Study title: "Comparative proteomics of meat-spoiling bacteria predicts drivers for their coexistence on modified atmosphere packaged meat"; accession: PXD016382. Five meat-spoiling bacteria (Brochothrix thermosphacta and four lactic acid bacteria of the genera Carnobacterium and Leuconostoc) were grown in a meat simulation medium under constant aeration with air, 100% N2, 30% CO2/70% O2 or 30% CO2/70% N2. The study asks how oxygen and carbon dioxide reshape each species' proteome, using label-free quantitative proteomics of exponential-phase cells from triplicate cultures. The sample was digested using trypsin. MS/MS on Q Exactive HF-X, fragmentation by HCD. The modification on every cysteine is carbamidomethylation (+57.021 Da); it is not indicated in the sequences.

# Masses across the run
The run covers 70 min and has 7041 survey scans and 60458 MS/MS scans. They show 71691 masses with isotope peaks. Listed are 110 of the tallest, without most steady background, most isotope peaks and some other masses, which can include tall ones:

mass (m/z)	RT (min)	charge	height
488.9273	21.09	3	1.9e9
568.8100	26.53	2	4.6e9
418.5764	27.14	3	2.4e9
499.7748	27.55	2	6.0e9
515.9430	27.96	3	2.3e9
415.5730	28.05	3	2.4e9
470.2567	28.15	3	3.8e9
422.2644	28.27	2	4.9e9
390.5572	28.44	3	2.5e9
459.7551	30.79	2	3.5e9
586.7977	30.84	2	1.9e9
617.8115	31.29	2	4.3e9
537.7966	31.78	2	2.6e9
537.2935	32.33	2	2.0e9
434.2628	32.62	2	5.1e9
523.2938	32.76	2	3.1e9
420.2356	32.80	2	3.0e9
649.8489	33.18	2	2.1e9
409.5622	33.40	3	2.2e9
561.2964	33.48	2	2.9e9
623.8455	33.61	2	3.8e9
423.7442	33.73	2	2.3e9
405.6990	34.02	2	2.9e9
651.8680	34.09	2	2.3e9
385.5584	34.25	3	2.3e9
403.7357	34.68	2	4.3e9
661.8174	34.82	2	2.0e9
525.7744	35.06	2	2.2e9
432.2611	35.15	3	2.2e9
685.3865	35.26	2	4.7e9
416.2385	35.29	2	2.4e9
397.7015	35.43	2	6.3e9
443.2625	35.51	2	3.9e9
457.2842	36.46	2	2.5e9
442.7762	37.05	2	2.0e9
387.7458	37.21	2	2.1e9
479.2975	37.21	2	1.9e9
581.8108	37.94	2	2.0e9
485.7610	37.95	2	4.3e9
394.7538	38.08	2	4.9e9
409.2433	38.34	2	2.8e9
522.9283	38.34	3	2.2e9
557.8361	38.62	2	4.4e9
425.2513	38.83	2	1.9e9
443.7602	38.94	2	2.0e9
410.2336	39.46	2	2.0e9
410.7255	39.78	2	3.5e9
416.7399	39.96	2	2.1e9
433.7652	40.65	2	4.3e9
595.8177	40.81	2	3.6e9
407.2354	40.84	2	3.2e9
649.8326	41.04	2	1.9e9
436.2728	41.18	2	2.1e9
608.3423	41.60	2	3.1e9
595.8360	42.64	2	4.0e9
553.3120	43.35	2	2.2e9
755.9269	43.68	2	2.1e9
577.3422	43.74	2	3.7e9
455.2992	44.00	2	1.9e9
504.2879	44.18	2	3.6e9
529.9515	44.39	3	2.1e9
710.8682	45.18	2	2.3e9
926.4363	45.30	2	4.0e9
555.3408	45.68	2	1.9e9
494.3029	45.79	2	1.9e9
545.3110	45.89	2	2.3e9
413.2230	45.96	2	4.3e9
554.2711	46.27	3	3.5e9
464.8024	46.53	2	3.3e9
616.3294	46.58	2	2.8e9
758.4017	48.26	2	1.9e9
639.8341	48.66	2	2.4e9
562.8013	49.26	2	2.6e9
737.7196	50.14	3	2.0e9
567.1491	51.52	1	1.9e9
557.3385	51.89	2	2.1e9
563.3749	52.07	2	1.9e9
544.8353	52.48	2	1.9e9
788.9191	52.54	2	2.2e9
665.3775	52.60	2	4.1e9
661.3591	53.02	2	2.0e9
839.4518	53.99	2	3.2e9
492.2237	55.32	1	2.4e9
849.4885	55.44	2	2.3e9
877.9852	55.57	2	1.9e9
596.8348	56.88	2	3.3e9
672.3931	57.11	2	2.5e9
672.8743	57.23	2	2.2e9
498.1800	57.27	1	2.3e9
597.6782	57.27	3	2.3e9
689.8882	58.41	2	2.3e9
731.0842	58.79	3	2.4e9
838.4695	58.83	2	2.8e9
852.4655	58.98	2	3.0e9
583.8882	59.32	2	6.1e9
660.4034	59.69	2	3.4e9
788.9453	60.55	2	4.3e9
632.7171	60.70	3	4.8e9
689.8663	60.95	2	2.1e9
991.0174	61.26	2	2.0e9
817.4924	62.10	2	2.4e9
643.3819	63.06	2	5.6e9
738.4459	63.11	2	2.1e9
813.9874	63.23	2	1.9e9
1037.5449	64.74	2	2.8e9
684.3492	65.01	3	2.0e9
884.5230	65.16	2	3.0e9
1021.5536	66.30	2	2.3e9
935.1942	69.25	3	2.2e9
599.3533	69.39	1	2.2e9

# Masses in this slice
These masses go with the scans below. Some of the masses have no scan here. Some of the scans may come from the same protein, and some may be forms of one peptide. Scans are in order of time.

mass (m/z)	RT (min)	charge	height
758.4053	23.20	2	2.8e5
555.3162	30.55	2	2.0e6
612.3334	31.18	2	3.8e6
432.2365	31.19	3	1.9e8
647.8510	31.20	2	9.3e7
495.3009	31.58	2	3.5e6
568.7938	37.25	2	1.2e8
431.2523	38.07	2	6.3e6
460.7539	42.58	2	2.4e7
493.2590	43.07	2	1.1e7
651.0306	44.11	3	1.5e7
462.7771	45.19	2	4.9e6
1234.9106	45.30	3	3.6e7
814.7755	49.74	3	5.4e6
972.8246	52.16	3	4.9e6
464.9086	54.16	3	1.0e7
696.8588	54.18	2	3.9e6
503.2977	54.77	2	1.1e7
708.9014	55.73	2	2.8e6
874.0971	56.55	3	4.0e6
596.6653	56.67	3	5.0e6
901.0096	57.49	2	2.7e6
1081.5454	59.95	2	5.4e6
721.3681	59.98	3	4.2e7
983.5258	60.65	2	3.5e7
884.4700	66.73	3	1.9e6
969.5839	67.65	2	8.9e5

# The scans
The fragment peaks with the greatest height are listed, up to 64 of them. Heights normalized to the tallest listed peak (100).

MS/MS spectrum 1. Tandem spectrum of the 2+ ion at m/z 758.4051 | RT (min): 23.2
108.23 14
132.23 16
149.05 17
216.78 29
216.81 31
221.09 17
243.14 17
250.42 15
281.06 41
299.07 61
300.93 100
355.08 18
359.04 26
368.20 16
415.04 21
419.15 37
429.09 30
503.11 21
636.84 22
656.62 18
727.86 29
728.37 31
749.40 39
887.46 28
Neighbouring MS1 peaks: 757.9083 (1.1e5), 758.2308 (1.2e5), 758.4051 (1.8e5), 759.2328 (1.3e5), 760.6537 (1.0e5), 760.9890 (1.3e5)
Ions assigned: none
Best hit: unknown

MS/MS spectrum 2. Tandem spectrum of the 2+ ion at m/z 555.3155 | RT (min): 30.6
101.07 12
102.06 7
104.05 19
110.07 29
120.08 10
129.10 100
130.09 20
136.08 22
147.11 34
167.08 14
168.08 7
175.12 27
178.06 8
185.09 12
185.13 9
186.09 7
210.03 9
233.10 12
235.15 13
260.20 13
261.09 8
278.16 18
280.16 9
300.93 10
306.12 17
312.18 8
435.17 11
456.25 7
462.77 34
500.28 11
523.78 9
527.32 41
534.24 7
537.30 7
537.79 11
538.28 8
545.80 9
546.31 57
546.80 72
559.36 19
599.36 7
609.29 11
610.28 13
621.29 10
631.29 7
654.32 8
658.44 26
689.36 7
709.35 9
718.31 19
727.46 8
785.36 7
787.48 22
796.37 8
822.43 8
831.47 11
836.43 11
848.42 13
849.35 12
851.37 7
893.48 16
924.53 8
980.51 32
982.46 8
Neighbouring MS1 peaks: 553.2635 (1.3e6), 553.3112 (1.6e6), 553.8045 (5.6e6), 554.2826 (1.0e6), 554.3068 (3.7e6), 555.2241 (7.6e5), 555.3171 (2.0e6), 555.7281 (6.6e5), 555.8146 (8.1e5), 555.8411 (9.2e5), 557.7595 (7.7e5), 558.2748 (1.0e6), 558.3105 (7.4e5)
Ions assigned: 175.12 -> y(1); 559.36 -> y(5); 658.44 -> y(6); 787.48 -> y(7); 462.77 -> y(8) 2+; 186.09 -> b(2); 836.43 -> b(8); 168.08 -> b(2)-H2O; 306.12 -> b(3)-NH3; 435.17 -> b(4)-NH3; 534.24 -> b(5)-NH3; 101.07 -> a(1); 546.31 -> prec-H2O 2+; 546.80 -> prec-NH3 2+; 102.06 -> E immonium; 110.07 -> H immonium
Best hit: QGHEVTAIVR
Posterior probability: 99%
From: NADH-flavin reductase (BTBSAS_80018, A0A1D2KRD8)

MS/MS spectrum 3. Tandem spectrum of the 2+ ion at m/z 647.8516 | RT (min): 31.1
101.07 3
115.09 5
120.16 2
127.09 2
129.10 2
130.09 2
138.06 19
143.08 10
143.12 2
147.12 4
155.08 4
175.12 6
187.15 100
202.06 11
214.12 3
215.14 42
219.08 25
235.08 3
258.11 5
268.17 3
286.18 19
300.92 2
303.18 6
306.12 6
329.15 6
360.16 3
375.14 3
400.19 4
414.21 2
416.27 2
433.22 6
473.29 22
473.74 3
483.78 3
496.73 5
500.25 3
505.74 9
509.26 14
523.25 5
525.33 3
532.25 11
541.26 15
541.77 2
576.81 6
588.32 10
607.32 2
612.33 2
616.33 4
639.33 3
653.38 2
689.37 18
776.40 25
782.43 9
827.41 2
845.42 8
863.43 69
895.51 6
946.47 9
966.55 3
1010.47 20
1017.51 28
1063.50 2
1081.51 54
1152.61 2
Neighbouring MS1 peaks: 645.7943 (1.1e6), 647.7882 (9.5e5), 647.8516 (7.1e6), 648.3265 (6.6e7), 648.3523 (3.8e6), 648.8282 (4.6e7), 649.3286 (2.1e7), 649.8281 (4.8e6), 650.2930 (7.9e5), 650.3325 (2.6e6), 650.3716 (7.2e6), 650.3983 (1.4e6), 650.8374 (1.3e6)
Ions assigned: 147.12 -> y(1); 525.33 -> y(4); 653.38 -> y(5); 782.43 -> y(6); 895.51 -> y(7); 966.55 -> y(8); 483.78 -> y(8) 2+; 1152.61 -> y(10); 576.81 -> y(10) 2+; 612.33 -> y(11) 2+; 143.08 -> b(2); 214.12 -> b(3); 329.15 -> b(4); 400.19 -> b(5); 129.10 -> y(1)-H2O; 130.09 -> y(1)-NH3; 115.09 -> a(2); 101.07 -> Q immonium
Best hit: AAADAIEQHQLK
Posterior probability: 90%
From: pyridoxal kinase (thiD, A0A1D2L2T2)
Probably co-isolated: TIAM[Oxidation]SSTDGLQR, charge 2, m/z 648.33; its peaks: 175.12 -> y(1); 215.14 -> b(2); 286.18 -> b(3); 303.18 -> y(2); 416.27 -> y(3); 433.22 -> b(4); 473.29 -> y(4); 588.32 -> y(5); 689.37 -> y(6); 776.40 -> y(7); 863.43 -> y(8); 1010.47 -> y(9); 1081.51 -> y(10)

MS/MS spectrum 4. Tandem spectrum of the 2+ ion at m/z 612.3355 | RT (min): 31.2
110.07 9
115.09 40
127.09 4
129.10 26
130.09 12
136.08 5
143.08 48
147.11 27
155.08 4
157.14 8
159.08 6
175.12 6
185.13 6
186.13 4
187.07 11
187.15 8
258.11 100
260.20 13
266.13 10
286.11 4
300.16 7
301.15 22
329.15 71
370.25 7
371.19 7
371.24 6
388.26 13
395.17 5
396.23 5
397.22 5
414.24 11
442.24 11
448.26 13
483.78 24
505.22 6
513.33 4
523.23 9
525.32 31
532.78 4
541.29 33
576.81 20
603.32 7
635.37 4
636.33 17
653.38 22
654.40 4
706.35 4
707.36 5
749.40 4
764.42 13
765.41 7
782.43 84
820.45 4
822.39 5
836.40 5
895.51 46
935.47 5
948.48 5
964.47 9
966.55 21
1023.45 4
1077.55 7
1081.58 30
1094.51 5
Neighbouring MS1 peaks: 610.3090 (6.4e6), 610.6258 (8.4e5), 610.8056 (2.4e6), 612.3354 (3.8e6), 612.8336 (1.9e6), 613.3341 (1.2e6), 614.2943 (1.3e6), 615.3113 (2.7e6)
Relative to scan 3, this peptide measures about 71.03 Da lighter. The two peak together, so the shorter may have broken off the longer in the ion source. Shared peaks include that scan's y(1), y(4), y(5), y(6), y(7), y(8), y(8) 2+ and y(10) 2+. Shifted by that mass: that scan's b(4) to 258.11 (b(3) here), b(5) to 329.15 (b(4) here), y(10) to 1081.58 (y(9) here).
Ions assigned: 147.11 -> y(1); 260.20 -> y(2); 388.26 -> y(3); 525.32 -> y(4); 653.38 -> y(5); 782.43 -> y(6); 895.51 -> y(7); 448.26 -> y(7) 2+; 966.55 -> y(8); 483.78 -> y(8) 2+; 1081.58 -> y(9); 541.29 -> y(9) 2+; 576.81 -> y(10) 2+; 143.08 -> b(2); 258.11 -> b(3); 329.15 -> b(4); 442.24 -> b(5); 836.40 -> b(8); 964.47 -> b(9); 1077.55 -> b(10); 129.10 -> y(1)-H2O; 130.09 -> y(1)-NH3; 370.25 -> y(3)-H2O; 764.42 -> y(6)-H2O; 765.41 -> y(6)-NH3; 532.78 -> y(9)-NH3 2+; 115.09 -> a(2); 301.15 -> a(4); 414.24 -> a(5); 603.32 -> prec-H2O 2+; 157.14 -> int AI-CO; 159.08 -> int AD-CO; 185.13 -> int AI; 187.07 -> int AD; 266.13 -> int QH; 300.16 -> int DAI; 395.17 -> int EQH; 523.23 -> int EQHQ; 110.07 -> H immonium
Best hit: AADAIEQHQLK
Posterior probability: 99%
From: pyridoxal kinase (thiD, A0A1D2L2T2)

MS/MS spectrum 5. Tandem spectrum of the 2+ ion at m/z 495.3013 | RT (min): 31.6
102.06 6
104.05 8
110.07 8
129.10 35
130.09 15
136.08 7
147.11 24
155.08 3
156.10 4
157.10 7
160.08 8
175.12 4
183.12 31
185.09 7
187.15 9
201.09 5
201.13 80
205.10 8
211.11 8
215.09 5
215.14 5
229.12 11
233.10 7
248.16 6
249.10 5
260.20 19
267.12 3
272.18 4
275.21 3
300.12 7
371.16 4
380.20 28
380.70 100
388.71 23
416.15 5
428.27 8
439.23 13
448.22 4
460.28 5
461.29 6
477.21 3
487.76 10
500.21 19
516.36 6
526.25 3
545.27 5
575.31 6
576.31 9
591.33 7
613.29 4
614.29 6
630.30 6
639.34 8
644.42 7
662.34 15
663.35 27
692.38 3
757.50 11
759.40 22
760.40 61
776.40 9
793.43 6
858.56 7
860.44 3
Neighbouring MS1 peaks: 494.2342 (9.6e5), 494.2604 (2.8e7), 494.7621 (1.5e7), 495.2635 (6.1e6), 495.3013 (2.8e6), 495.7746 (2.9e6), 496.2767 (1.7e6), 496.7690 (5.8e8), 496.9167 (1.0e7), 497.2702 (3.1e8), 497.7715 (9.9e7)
Ions assigned: 147.11 -> y(1); 275.21 -> y(2); 516.36 -> y(5); 644.42 -> y(6); 757.50 -> y(7); 858.56 -> y(8); 233.10 -> b(2); 129.10 -> y(1)-H2O; 130.09 -> y(1)-NH3; 215.09 -> b(2)-H2O; 205.10 -> a(2); 104.05 -> M immonium
Best hit: MTLQAGIKK
Posterior probability: 90%
From: Tyrosine recombinase XerD (ripX, A0A2X0PWZ1)
Probably co-isolated: EVPSDAEIK, charge 2, m/z 494.26; its peaks: 229.12 -> b(2); 260.20 -> y(2); 460.28 -> y(4); 575.31 -> y(5); 662.34 -> y(6); 759.40 -> y(7)

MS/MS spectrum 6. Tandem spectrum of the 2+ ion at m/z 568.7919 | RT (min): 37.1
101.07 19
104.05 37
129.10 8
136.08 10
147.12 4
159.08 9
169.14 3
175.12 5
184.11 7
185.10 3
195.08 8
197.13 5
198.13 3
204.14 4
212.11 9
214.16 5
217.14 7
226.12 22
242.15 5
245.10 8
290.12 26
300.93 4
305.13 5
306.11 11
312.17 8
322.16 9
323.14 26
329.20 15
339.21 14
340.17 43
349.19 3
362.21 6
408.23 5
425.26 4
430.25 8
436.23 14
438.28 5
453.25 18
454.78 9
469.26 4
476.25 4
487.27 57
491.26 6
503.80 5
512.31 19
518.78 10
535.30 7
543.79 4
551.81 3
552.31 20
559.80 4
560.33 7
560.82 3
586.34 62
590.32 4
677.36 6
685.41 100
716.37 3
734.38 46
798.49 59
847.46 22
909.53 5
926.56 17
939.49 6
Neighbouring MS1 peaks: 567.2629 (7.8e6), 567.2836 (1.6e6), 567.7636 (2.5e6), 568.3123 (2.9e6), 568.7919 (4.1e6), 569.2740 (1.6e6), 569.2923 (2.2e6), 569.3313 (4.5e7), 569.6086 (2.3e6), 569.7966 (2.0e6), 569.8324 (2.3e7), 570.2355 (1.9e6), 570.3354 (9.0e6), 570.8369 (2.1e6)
Ions assigned: 147.12 -> y(1); 362.21 -> y(3); 491.26 -> y(4); 590.32 -> y(5); 677.36 -> y(6); 734.38 -> y(7); 847.46 -> y(8); 159.08 -> b(2); 290.12 -> b(3); 129.10 -> y(1)-H2O; 716.37 -> y(7)-H2O; 104.05 -> M immonium
Best hit: TGMLGSVENTK
Posterior probability: 99%
From: pyridoxal kinase (thiD, A0A1D2L2T2)
Probably co-isolated: NPQIVVGTPGR, charge 2, m/z 569.33; its peaks: 175.12 -> y(1); 212.11 -> b(2); 329.20 -> y(3); 340.17 -> b(3); 430.25 -> y(4); 453.25 -> b(4); 487.27 -> y(5); 586.34 -> y(6); 685.41 -> y(7); 798.49 -> y(8); 926.56 -> y(9)

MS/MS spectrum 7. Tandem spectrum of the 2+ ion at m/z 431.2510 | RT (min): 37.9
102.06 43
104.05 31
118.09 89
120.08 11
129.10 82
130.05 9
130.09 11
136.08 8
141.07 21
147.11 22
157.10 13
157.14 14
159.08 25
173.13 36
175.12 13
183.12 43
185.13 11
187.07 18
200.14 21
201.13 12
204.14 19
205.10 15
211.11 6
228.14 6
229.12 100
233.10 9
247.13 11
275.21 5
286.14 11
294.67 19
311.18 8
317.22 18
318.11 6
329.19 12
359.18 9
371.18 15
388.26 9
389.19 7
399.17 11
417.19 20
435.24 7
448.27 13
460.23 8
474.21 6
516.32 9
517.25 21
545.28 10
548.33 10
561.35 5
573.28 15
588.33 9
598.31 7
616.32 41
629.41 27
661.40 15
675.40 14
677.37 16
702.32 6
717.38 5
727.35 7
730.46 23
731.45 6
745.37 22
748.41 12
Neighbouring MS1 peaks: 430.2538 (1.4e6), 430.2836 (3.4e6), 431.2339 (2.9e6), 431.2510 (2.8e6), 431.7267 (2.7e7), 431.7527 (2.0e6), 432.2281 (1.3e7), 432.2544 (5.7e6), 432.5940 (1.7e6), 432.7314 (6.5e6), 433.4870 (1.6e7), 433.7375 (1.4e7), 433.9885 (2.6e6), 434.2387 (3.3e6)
Relative to scan 5, this peptide measures about 128.10 Da lighter. The peaks in common include scan 5's b(2) and y(1). Moved by the same mass: that scan's y(5) to 388.26 (y(4) here), y(6) to 516.32 (y(5) here), y(7) to 629.41 (y(6) here), y(8) to 730.46 (y(7) here).
Ions assigned: 147.11 -> y(1); 317.22 -> y(3); 388.26 -> y(4); 516.32 -> y(5); 629.41 -> y(6); 730.46 -> y(7); 233.10 -> b(2); 545.28 -> b(5); 129.10 -> y(1)-H2O; 130.09 -> y(1)-NH3; 205.10 -> a(2); 104.05 -> M immonium
Best hit: MTLQAGIK
Posterior probability: 90%
From: Tyrosine recombinase XerD (ripX, A0A2X0PWZ1)

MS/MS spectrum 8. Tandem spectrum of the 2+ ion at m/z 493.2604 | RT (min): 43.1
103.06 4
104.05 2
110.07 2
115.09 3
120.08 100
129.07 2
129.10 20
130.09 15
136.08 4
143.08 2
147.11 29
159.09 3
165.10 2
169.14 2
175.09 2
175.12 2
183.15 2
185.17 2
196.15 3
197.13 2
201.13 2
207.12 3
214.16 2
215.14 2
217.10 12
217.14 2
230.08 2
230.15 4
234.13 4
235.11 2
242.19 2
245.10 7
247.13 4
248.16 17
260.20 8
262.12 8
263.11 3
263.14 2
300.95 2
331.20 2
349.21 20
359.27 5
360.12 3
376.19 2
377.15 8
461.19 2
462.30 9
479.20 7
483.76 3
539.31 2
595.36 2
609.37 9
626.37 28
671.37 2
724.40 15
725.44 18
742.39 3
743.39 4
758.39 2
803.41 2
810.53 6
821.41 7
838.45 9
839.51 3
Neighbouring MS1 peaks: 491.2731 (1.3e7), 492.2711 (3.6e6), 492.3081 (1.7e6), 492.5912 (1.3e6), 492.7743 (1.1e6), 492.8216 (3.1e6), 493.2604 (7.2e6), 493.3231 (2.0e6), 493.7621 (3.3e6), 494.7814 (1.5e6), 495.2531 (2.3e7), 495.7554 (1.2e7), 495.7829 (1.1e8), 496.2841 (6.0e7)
Ions assigned: 147.11 -> y(1); 248.16 -> y(2); 349.21 -> y(3); 462.30 -> y(4); 609.37 -> y(5); 724.40 -> y(6); 838.45 -> y(7); 262.12 -> b(2); 377.15 -> b(3); 129.10 -> y(1)-H2O; 130.09 -> y(1)-NH3; 230.15 -> y(2)-H2O; 331.20 -> y(3)-H2O; 821.41 -> y(7)-NH3; 245.10 -> b(2)-NH3; 360.12 -> b(3)-NH3; 234.13 -> a(2); 197.13 -> int IT-H2O; 215.14 -> int IT; 230.08 -> int ND; 235.11 -> int DF-CO; 263.11 -> int DF; 376.19 -> int DFI; 120.08 -> F immonium
Best hit: FNDFITTK
Posterior probability: 99%
From: 6,7-dimethyl-8-ribityllumazine synthase (ribH, A0A1D2LNM6)

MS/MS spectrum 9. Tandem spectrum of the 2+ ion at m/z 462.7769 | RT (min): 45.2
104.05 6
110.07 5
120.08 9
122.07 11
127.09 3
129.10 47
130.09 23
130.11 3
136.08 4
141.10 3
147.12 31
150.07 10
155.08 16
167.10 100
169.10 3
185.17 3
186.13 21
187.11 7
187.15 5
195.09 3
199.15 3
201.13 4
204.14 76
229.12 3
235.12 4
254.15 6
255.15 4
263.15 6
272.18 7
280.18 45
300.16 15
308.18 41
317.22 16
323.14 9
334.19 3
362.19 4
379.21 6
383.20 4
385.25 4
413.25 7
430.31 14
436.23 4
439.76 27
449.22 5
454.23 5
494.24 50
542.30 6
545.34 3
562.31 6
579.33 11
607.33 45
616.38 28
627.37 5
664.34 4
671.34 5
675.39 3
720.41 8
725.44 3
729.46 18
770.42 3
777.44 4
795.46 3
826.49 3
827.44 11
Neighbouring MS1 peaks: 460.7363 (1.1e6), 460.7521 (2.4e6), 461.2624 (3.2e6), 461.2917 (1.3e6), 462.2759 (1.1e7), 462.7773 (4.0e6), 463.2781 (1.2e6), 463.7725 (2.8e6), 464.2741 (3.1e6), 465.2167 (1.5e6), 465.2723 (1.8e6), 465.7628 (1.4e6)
Ions assigned: none
Best hit: no confident match

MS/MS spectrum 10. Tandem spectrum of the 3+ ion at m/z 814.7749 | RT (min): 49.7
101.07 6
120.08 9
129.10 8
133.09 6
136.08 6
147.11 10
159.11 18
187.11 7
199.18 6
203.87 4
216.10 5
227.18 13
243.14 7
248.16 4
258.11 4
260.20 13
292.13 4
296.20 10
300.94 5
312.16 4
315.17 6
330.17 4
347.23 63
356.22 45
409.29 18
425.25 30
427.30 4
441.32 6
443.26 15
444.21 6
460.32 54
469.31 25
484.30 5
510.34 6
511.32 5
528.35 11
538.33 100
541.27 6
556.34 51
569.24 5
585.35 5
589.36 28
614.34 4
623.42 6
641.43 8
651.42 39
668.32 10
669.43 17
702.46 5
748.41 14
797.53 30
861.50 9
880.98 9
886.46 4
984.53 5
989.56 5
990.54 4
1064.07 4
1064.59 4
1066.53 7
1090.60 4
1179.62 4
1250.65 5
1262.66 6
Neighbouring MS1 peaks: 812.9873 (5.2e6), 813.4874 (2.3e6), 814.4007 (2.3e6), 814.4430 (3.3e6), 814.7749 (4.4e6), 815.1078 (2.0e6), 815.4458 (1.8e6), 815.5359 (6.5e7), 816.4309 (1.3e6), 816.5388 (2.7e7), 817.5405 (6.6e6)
Ions assigned: 147.11 -> y(1); 248.16 -> y(2); 347.23 -> y(3); 484.30 -> y(4); 585.35 -> y(5); 748.41 -> y(6); 861.50 -> y(7); 989.56 -> y(8); 1090.60 -> y(9); 886.46 -> y(16) 2+; 1064.07 -> y(19) 2+; 187.11 -> b(2); 315.17 -> b(3); 444.21 -> b(4); 1066.53 -> b(10); 1179.62 -> b(11); 1250.65 -> b(12); 129.10 -> y(1)-H2O; 990.54 -> y(18)-H2O 2+; 159.11 -> a(2); 356.22 -> int ELL; 101.07 -> Q immonium; 136.08 -> Y immonium
Best hit: SVQELLGHSDIATTQIYTHVTK selected as M+1
Posterior probability: 99%
From: Tyrosine recombinase XerD (ripX, A0A2X0PWZ1)

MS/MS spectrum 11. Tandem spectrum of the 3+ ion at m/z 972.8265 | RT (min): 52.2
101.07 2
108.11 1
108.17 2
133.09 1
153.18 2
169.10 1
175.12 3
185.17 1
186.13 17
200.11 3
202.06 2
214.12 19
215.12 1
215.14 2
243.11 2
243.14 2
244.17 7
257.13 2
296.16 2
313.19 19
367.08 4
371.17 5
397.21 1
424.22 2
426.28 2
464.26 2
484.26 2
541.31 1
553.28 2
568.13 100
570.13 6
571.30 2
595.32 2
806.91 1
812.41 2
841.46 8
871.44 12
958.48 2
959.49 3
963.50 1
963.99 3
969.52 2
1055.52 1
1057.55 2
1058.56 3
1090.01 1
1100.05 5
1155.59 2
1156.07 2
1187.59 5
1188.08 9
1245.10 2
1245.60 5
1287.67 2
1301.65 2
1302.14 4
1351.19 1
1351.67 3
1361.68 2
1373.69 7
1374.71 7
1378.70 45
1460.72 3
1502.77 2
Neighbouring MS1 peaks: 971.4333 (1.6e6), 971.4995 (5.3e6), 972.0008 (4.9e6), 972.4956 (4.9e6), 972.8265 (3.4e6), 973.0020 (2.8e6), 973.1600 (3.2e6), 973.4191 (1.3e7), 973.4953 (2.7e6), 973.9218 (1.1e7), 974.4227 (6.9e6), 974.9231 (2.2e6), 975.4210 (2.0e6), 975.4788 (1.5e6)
Ions assigned: 175.12 -> y(1); 841.46 -> y(8); 969.52 -> y(9); 1187.59 -> y(21) 2+; 1245.10 -> y(22) 2+; 1301.65 -> y(23) 2+; 214.12 -> b(2); 313.19 -> b(3); 426.28 -> b(4); 296.16 -> b(3)-NH3; 1361.68 -> b(25)-H2O 2+; 186.13 -> a(2); 257.13 -> int NAA; 101.07 -> Q immonium; 1245.60 -> y(22) 2+ isotope; 1302.14 -> y(23) 2+ isotope
Best hit: NVVIDPVMVCKGEDELM[Oxidation]QPENAAAIR selected as M+2
Posterior probability: 50%
Also possible: NVVIDPVM[Oxidation]VCKGEDELMQPENAAAIR selected as M+2, probability 10%; another sequence or form, probability 40%
The doubt is over which residue is modified.
From: pyridoxal kinase (thiD, A0A1D2L2T2), if the peptide is right

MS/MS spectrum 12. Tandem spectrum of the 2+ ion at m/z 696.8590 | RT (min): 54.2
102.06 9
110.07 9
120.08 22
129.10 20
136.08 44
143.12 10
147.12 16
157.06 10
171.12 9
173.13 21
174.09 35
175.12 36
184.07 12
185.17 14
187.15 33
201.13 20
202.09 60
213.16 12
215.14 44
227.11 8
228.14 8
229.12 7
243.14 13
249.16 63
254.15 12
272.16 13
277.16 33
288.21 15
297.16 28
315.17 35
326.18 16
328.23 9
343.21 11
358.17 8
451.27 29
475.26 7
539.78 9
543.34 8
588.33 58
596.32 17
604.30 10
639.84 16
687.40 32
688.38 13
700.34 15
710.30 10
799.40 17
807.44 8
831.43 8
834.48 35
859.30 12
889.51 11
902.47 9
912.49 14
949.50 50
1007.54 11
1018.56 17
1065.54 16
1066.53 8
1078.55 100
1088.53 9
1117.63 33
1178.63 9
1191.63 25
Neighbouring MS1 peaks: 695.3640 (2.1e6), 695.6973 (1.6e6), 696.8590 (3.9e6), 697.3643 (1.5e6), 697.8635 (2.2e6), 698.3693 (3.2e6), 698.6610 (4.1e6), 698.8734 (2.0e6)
Ions assigned: 175.12 -> y(1); 288.21 -> y(2); 451.27 -> y(3); 588.33 -> y(4); 687.40 -> y(5); 834.48 -> y(6); 949.50 -> y(7); 475.26 -> y(7) 2+; 1078.55 -> y(8); 539.78 -> y(8) 2+; 1191.63 -> y(9); 596.32 -> y(9) 2+; 639.84 -> y(10) 2+; 202.09 -> b(2); 315.17 -> b(3); 184.07 -> b(2)-H2O; 297.16 -> b(3)-H2O; 174.09 -> a(2); 173.13 -> int SI-CO; 201.13 -> int SI; 215.14 -> int IE-CO; 243.14 -> int IE; 249.16 -> int YI-CO; 277.16 -> int YI; 102.06 -> E immonium; 110.07 -> H immonium; 120.08 -> F immonium; 136.08 -> Y immonium
Best hit: NSIEDFVHYIR
Posterior probability: 99%
From: Tyrosine recombinase XerD (ripX, A0A2X0PWZ1)

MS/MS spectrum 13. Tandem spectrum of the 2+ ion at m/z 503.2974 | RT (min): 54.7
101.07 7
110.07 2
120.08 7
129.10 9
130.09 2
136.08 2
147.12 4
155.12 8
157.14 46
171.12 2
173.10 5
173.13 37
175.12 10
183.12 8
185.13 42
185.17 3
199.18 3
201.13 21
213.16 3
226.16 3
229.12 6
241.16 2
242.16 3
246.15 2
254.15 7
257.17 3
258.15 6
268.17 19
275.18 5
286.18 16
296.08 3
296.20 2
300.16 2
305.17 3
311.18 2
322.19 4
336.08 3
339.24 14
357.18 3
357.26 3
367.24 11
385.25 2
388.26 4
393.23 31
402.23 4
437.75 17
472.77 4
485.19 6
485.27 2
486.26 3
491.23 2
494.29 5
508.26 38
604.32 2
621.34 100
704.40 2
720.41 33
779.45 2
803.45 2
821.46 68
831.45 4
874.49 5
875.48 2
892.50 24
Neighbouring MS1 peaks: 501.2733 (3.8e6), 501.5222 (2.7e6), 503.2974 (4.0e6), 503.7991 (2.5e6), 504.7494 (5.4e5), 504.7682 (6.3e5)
Ions assigned: 175.12 -> y(1); 322.19 -> y(2); 393.23 -> y(3); 508.26 -> y(4); 621.34 -> y(5); 311.18 -> y(5) 2+; 720.41 -> y(6); 821.46 -> y(7); 892.50 -> y(8); 185.13 -> b(2); 286.18 -> b(3); 385.25 -> b(4); 305.17 -> y(2)-NH3; 491.23 -> y(4)-NH3; 604.32 -> y(5)-NH3; 803.45 -> y(7)-H2O; 402.23 -> y(7)-H2O 2+; 874.49 -> y(8)-H2O; 437.75 -> y(8)-H2O 2+; 268.17 -> b(3)-H2O; 367.24 -> b(4)-H2O; 157.14 -> a(2); 357.26 -> a(4); 494.29 -> prec-H2O 2+; 173.10 -> int AT; 173.13 -> int TV-CO; 183.12 -> int TV-H2O; 185.17 -> int VL-CO; 201.13 -> int TV; 213.16 -> int VL; 229.12 -> int LD; 300.16 -> int LDA; 120.08 -> F immonium
Best hit: LATVLDAFR
Posterior probability: 99%
From: Sialate O-acetylesterase (CNY62_00495, A0A1D2LYL3)

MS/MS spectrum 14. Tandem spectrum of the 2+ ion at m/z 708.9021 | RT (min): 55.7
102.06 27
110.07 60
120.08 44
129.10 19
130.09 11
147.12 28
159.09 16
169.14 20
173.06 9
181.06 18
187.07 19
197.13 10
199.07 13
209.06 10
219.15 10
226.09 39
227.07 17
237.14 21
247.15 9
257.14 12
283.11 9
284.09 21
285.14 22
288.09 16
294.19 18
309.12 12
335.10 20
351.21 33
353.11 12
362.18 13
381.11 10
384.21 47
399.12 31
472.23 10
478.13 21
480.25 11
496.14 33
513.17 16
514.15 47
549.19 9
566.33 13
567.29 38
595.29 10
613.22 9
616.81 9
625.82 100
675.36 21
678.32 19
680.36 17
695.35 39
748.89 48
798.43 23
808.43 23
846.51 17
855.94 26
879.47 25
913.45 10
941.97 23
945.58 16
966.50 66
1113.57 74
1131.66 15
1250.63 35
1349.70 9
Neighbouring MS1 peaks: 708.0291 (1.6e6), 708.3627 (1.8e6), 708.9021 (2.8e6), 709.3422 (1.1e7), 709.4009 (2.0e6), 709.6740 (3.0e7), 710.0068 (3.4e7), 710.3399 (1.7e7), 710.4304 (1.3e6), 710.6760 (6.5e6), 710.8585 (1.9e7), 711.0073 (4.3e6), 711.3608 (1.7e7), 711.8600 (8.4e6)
Ions assigned: 147.12 -> y(1); 846.51 -> y(7); 945.58 -> y(8); 1131.66 -> y(9); 566.33 -> y(9) 2+; 187.07 -> b(2); 472.23 -> b(4); 129.10 -> y(1)-H2O; 130.09 -> y(1)-NH3; 102.06 -> E immonium; 159.09 -> W immonium
Best hit: DAVWVLDKLTEK
Posterior probability: 90%
From: DUF421 domain-containing protein (BTBSAS_50091, A0A1D2KET9)
Probably co-isolated: ENGDDVFVHFSAIQSEGFK, charge 3, m/z 709.34; its peaks: 294.19 -> y(2); 351.21 -> y(3); 480.25 -> y(4); 567.29 -> y(5); 695.35 -> y(6); 808.43 -> y(7); 879.47 -> y(8); 966.50 -> y(9); 1113.57 -> y(10); 1250.63 -> y(11); 1349.70 -> y(12)

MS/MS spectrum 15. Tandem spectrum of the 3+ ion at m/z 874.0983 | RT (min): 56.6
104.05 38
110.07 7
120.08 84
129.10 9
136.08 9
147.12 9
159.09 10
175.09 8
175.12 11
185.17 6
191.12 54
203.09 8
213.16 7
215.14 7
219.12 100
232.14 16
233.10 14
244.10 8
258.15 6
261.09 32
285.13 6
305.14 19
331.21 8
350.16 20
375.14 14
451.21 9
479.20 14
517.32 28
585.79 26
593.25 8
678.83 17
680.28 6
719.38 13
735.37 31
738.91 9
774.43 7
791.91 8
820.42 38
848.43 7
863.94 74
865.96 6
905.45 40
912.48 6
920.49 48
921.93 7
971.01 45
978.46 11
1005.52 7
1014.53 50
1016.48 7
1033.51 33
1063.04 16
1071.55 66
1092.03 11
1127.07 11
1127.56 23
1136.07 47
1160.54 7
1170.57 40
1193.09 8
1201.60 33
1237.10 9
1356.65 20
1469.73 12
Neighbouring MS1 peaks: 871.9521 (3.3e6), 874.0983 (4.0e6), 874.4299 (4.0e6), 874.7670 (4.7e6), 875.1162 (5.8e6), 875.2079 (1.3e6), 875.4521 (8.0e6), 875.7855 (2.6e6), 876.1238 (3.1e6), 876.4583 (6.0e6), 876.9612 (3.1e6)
Ions assigned: 175.12 -> y(1); 232.14 -> y(2); 331.21 -> y(3); 517.32 -> y(5); 719.38 -> y(7); 905.45 -> y(9); 1033.51 -> y(10); 1170.57 -> y(11); 585.79 -> y(11) 2+; 1356.65 -> y(12); 678.83 -> y(12) 2+; 1469.73 -> y(13); 735.37 -> y(13) 2+; 791.91 -> y(14) 2+; 820.42 -> y(15) 2+; 863.94 -> y(16) 2+; 920.49 -> y(17) 2+; 971.01 -> y(18) 2+; 1014.53 -> y(19) 2+; 1071.55 -> y(20) 2+; 1136.07 -> y(21) 2+; 1201.60 -> y(22) 2+; 1237.10 -> y(23) 2+; 219.12 -> b(2); 350.16 -> b(3); 479.20 -> b(4); 593.25 -> b(5); 680.28 -> b(6); 1016.48 -> y(10)-NH3; 1005.52 -> y(19)-H2O 2+; 1063.04 -> y(20)-NH3 2+; 1127.07 -> y(21)-H2O 2+; 1127.56 -> y(21)-NH3 2+; 1193.09 -> y(22)-NH3 2+; 191.12 -> a(2); 451.21 -> a(4); 175.09 -> int AM-CO; 203.09 -> int AM; 215.14 -> int TL; 233.10 -> int ME-CO; 244.10 -> int EN; 258.15 -> int LSG; 261.09 -> int ME; 375.14 -> int MEN; 104.05 -> M immonium; 110.07 -> H immonium; 120.08 -> F immonium; 159.09 -> W immonium
Best hit: FAMENSTLSGILWHQGESDSVVGR
Posterior probability: 99%
From: Sialate O-acetylesterase (CNY62_00495, A0A1D2LYL3)

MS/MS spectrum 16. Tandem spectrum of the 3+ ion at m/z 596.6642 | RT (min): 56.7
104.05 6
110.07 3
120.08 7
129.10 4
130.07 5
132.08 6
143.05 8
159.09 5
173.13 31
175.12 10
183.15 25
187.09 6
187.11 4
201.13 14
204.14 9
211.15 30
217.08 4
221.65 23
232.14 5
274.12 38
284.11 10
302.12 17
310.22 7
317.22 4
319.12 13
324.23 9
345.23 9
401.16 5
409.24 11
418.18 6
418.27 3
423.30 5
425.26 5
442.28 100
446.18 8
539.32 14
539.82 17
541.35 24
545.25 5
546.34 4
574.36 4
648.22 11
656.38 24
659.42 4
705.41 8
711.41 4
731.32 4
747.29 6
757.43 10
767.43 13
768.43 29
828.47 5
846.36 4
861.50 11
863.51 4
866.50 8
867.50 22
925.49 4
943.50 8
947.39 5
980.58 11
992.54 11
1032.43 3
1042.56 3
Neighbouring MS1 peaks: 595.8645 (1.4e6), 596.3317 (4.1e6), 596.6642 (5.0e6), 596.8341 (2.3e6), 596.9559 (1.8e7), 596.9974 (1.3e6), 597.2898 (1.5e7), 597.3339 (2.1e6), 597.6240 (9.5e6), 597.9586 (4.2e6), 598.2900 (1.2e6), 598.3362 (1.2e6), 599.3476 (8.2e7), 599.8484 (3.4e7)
Ions assigned: 204.14 -> y(2); 317.22 -> y(3); 418.27 -> y(4); 546.34 -> y(5); 659.42 -> y(6); 863.51 -> y(8); 201.13 -> b(2); 129.10 -> y(1)-H2O; 187.11 -> y(2)-NH3; 173.13 -> a(2); 104.05 -> M immonium; 110.07 -> H immonium; 120.08 -> F immonium
Best hit: LSDLHLNMGFIQTIGK selected as M+1
Posterior probability: 80%
Also possible: another sequence or form, probability 20%
From: Tyrosine recombinase XerD (ripX, A0A2X0PWZ1), if the peptide is right

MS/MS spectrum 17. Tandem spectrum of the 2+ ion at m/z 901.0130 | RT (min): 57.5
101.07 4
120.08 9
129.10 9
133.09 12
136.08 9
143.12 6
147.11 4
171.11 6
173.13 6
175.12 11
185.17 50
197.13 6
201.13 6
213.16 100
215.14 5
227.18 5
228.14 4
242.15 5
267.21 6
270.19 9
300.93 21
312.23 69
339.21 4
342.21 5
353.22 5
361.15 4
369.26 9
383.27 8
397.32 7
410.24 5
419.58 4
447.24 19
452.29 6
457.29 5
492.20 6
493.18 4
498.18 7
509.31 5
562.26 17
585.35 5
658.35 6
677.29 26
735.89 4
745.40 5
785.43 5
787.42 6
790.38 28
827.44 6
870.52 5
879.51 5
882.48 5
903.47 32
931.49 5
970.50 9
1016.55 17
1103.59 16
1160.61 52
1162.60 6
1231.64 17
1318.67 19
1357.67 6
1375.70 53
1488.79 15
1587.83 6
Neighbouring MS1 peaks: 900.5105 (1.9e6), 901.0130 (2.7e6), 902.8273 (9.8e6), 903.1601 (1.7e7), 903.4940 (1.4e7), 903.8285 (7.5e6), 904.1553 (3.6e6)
Ions assigned: 175.12 -> y(1); 447.24 -> y(4); 562.26 -> y(5); 677.29 -> y(6); 790.38 -> y(7); 903.47 -> y(8); 1016.55 -> y(9); 1103.59 -> y(10); 1160.61 -> y(11); 1231.64 -> y(12); 1318.67 -> y(13); 1375.70 -> y(14); 1488.79 -> y(15); 213.16 -> b(2); 312.23 -> b(3); 735.89 -> y(15)-H2O 2+; 785.43 -> y(16)-H2O 2+; 185.17 -> a(2); 143.12 -> int IG-CO; 171.11 -> int IG; 173.13 -> int SL-CO; 201.13 -> int SL; 227.18 -> int LL; 270.19 -> int VIG; 342.21 -> int LLD; 369.26 -> int VVIG
Best hit: LVVIGSAGSLLLDDNGTR selected as M+1
Posterior probability: 99%
From: NADH-flavin reductase (BTBSAS_80018, A0A1D2KRD8)

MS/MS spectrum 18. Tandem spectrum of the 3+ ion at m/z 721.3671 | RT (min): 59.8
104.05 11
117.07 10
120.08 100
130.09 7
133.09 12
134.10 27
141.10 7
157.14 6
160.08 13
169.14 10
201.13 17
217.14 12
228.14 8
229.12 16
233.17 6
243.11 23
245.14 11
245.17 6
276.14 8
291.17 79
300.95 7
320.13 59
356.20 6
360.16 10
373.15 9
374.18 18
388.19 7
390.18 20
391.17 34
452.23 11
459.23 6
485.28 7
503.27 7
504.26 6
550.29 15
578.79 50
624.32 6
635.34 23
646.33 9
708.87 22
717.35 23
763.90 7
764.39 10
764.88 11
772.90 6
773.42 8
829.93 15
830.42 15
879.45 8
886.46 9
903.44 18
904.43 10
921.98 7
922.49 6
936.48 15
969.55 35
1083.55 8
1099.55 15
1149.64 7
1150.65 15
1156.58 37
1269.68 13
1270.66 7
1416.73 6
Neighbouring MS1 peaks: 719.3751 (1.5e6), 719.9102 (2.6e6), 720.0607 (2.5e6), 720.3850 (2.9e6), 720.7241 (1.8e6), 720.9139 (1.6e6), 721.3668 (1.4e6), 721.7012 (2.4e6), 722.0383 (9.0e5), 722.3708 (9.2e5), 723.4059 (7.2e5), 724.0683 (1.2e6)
Ions assigned: 452.23 -> y(3); 717.35 -> y(6); 903.44 -> y(7); 1099.55 -> y(9); 550.29 -> y(9) 2+; 1156.58 -> y(10); 578.79 -> y(10) 2+; 1269.68 -> y(11); 635.34 -> y(11) 2+; 1416.73 -> y(12); 708.87 -> y(12) 2+; 772.90 -> y(13) 2+; 829.93 -> y(14) 2+; 886.46 -> y(15) 2+; 921.98 -> y(16) 2+; 320.13 -> b(3); 391.17 -> b(4); 504.26 -> b(5); 764.39 -> y(13)-NH3 2+; 373.15 -> b(4)-H2O; 228.14 -> int LN; 243.11 -> int NQ; 276.14 -> int QF; 356.20 -> int LNQ; 390.18 -> int NQF; 120.08 -> F immonium
Best hit: DGFALNQFIGPVWHGAYNR
Posterior probability: 99%
From: pyridoxal kinase (thiD, A0A1D2L2T2)
Probably co-isolated: DIMFGPMNFGVSK, charge 2, m/z 721.85; its peaks: 360.16 -> b(3); 879.45 -> y(8); 936.48 -> y(9); 1083.55 -> y(10)

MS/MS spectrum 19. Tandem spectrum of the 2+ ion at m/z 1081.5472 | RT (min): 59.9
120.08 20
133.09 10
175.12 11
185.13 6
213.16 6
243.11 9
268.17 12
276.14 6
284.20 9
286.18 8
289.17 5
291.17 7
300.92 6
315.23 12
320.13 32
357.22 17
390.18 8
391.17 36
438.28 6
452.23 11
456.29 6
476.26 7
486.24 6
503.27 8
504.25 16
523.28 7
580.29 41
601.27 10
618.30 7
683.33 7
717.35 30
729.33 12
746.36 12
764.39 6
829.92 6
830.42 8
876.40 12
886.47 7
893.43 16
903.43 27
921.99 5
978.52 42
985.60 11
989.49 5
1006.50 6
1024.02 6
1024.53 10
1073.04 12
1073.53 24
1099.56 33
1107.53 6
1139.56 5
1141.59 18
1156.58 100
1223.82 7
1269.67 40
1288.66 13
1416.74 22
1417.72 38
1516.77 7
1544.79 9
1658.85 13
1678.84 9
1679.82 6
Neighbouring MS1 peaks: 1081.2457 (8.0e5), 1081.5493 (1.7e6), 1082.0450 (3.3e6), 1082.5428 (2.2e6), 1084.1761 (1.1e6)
The same neutral mass as scan 18, in a different charge state and at about the same time. The peaks in common include scan 18's y(7), y(9), y(10), y(11), y(12), y(14) 2+, y(15) 2+ and y(16) 2+.
Ions assigned: 175.12 -> y(1); 289.17 -> y(2); 452.23 -> y(3); 523.28 -> y(4); 580.29 -> y(5); 717.35 -> y(6); 903.43 -> y(7); 1099.56 -> y(9); 1156.58 -> y(10); 1269.67 -> y(11); 1416.74 -> y(12); 1544.79 -> y(13); 1658.85 -> y(14); 829.92 -> y(14) 2+; 886.47 -> y(15) 2+; 921.99 -> y(16) 2+; 1024.02 -> y(18) 2+; 320.13 -> b(3); 391.17 -> b(4); 504.25 -> b(5); 618.30 -> b(6); 746.36 -> b(7); 893.43 -> b(8); 1139.56 -> y(10)-NH3; 764.39 -> y(13)-NH3 2+; 486.24 -> b(5)-H2O; 601.27 -> b(6)-NH3; 729.33 -> b(7)-NH3; 876.40 -> b(8)-NH3; 989.49 -> b(9)-NH3; 476.26 -> a(5); 1073.04 -> prec-NH3 2+; 185.13 -> int AL; 243.11 -> int NQ; 268.17 -> int IGP; 276.14 -> int QF; 390.18 -> int NQF; 503.27 -> int LNQF; 120.08 -> F immonium; 830.42 -> y(14) 2+ isotope; 1024.53 -> y(18) 2+ isotope; 1073.53 -> prec-NH3 2+ isotope
Best hit: DGFALNQFIGPVWHGAYNR
Posterior probability: 99%
From: pyridoxal kinase (thiD, A0A1D2L2T2)

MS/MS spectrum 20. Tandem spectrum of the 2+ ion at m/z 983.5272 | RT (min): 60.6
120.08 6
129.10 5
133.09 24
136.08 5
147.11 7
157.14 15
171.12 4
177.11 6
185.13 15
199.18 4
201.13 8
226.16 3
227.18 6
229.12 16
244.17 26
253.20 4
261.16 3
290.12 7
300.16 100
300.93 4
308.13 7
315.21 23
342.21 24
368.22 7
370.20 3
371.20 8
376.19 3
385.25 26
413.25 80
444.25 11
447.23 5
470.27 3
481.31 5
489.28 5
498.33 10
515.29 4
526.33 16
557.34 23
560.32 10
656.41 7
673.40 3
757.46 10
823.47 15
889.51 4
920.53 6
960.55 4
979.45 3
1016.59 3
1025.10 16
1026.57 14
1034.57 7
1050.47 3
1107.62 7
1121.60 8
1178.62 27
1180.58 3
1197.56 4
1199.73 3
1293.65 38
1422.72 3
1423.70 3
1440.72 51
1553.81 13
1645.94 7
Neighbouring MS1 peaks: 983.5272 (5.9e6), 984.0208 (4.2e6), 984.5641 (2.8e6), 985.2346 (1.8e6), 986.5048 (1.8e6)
Ions assigned: 147.11 -> y(1); 244.17 -> y(2); 315.21 -> y(3); 444.25 -> y(4); 557.34 -> y(5); 656.41 -> y(6); 757.46 -> y(7); 920.53 -> y(8); 1034.57 -> y(9); 1121.60 -> y(10); 1178.62 -> y(11); 1293.65 -> y(12); 1440.72 -> y(13); 1553.81 -> y(14); 185.13 -> b(2); 300.16 -> b(3); 413.25 -> b(4); 526.33 -> b(5); 673.40 -> b(6); 129.10 -> y(1)-H2O; 226.16 -> y(2)-H2O; 1422.72 -> y(13)-H2O; 1423.70 -> y(13)-NH3; 157.14 -> a(2); 385.25 -> a(4); 498.33 -> a(5); 199.18 -> int LL-CO; 201.13 -> int TV; 227.18 -> int LL; 229.12 -> int ID; 261.16 -> int LF; 342.21 -> int IDL; 376.19 -> int LFD; 489.28 -> int DLLF; 120.08 -> F immonium; 136.08 -> Y immonium
Best hit: AIDLLFDGSNYTVLEAPK
Posterior probability: 99%
From: pyridoxal kinase (thiD, A0A1D2L2T2)

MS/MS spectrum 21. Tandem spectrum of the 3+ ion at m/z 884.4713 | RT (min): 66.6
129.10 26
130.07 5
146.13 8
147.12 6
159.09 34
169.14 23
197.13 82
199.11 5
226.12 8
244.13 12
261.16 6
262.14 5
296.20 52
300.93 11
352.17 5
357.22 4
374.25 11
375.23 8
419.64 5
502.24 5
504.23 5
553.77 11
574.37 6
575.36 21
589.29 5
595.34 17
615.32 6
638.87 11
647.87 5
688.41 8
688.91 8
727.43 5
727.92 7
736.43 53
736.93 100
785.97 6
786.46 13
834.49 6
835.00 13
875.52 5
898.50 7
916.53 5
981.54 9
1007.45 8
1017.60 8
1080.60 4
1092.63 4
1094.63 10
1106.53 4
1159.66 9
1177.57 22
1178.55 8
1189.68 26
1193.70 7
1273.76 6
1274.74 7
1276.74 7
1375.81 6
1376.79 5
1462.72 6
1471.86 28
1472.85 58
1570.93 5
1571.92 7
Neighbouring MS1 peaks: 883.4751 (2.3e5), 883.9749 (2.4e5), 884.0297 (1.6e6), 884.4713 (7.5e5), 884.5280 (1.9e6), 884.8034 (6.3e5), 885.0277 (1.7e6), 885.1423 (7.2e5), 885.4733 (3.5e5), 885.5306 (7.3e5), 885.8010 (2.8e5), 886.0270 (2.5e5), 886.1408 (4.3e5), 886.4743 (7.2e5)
Ions assigned: 147.12 -> y(1); 575.36 -> y(5); 1092.63 -> y(10); 1189.68 -> y(11); 595.34 -> y(11) 2+; 352.17 -> b(3); 1007.45 -> b(9); 504.23 -> b(9) 2+; 1106.53 -> b(10); 553.77 -> b(10) 2+; 1177.57 -> b(11); 589.29 -> b(11) 2+; 1462.72 -> b(13); 129.10 -> y(1)-H2O; 1017.60 -> y(9)-H2O; 159.09 -> W immonium
Best hit: HDVPTDNIDVAWVPGAFEIPFIAK
Posterior probability: 90%
From: 6,7-dimethyl-8-ribityllumazine synthase (ribH, A0A1D2LNM6)
Probably co-isolated: VPVPTGSLTELVTVLDK, charge 2, m/z 884.52; its peaks: 197.13 -> b(2); 262.14 -> y(2); 296.20 -> b(3); 981.54 -> b(10); 1094.63 -> b(11); 1193.70 -> b(12); 1274.74 -> y(12); 1472.85 -> y(14); 1571.92 -> y(15)

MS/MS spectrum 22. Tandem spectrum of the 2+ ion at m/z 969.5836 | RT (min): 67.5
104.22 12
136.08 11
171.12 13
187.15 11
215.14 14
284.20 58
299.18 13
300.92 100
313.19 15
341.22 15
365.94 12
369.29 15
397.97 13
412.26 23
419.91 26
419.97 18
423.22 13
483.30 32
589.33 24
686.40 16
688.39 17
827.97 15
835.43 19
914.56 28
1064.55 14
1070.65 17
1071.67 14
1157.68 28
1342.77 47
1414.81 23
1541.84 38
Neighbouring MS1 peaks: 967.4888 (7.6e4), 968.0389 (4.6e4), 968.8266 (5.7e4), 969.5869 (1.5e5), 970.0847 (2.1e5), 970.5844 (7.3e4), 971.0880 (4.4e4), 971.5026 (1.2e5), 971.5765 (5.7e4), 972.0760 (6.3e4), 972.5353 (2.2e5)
Ions assigned: 589.33 -> y(5); 688.39 -> y(6); 914.56 -> y(8); 1070.65 -> y(10); 1157.68 -> y(11); 1342.77 -> y(13); 1541.84 -> y(16); 827.97 -> y(17) 2+; 171.12 -> b(2); 284.20 -> b(3); 313.19 -> int IGAA; 341.22 -> int GIIG
Best hit: IGIIGAAGQSGVLLVEEALK
Posterior probability: 90%
From: NADH-flavin reductase (BTBSAS_80018, A0A1D2KRD8)

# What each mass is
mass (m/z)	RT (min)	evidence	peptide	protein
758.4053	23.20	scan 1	unknown	-
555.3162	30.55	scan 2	QGHEVTAIVR	NADH-flavin reductase (A0A1D2KRD8)
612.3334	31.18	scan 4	AADAIEQHQLK	thiD
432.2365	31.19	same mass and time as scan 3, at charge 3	AAADAIEQHQLK	thiD
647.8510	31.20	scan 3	AAADAIEQHQLK	thiD
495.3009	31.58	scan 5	MTLQAGIKK	ripX
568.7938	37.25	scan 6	TGMLGSVENTK	thiD
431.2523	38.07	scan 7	MTLQAGIK	ripX
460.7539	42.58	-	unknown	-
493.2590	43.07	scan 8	FNDFITTK	ribH
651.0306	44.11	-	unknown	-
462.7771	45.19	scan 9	unknown	-
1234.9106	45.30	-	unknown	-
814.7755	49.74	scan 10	SVQELLGHSDIATTQIYTHVTK selected as M+1	ripX
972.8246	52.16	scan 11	NVVIDPVMVCKGEDELM[Oxidation]QPENAAAIR selected as M+2 (uncertain)	thiD, if the peptide is right
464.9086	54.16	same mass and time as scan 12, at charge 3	NSIEDFVHYIR	ripX
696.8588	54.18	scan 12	NSIEDFVHYIR	ripX
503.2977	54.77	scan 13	LATVLDAFR	Sialate O-acetylesterase (A0A1D2LYL3)
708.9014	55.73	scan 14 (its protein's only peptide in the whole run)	DAVWVLDKLTEK	DUF421 domain-containing protein (A0A1D2KET9) (rests on one peptide)
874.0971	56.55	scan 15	FAMENSTLSGILWHQGESDSVVGR	Sialate O-acetylesterase (A0A1D2LYL3)
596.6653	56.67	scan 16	LSDLHLNMGFIQTIGK selected as M+1 (uncertain)	ripX, if the peptide is right
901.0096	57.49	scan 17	LVVIGSAGSLLLDDNGTR selected as M+1	NADH-flavin reductase (A0A1D2KRD8)
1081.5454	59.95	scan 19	DGFALNQFIGPVWHGAYNR	thiD
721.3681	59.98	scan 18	DGFALNQFIGPVWHGAYNR	thiD
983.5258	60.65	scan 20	AIDLLFDGSNYTVLEAPK	thiD
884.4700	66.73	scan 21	HDVPTDNIDVAWVPGAFEIPFIAK	ribH
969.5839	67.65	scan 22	IGIIGAAGQSGVLLVEEALK	NADH-flavin reductase (A0A1D2KRD8)

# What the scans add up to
- Scans 2, 17 and 22: 3 peptides of NADH-flavin reductase (BTBSAS_80018, A0A1D2KRD8). These scans cover residues 3-32 and 96-113 of its 210 residues.
- Scans 3, 4, 6, 18, 19 and 20: 5 peptides of pyridoxal kinase (thiD, A0A1D2L2T2). These scans cover residues 80-102, 188-205 and 249-267 of its 270 residues. Scan 11 may belong here too.
- Scans 5, 7, 10 and 12: 4 peptides of Tyrosine recombinase XerD (ripX, A0A2X0PWZ1). These scans cover residues 5-15, 232-240 and 264-285 of its 299 residues. Scan 16 may belong here too.
- Scans 8 and 21: 2 peptides of 6,7-dimethyl-8-ribityllumazine synthase (ribH, A0A1D2LNM6). These scans cover residues 22-29 and 41-64 of its 154 residues.
- Scans 13 and 15: 2 peptides of Sialate O-acetylesterase (CNY62_00495, A0A1D2LYL3). These scans cover residues 104-127 and 135-143 of its 282 residues.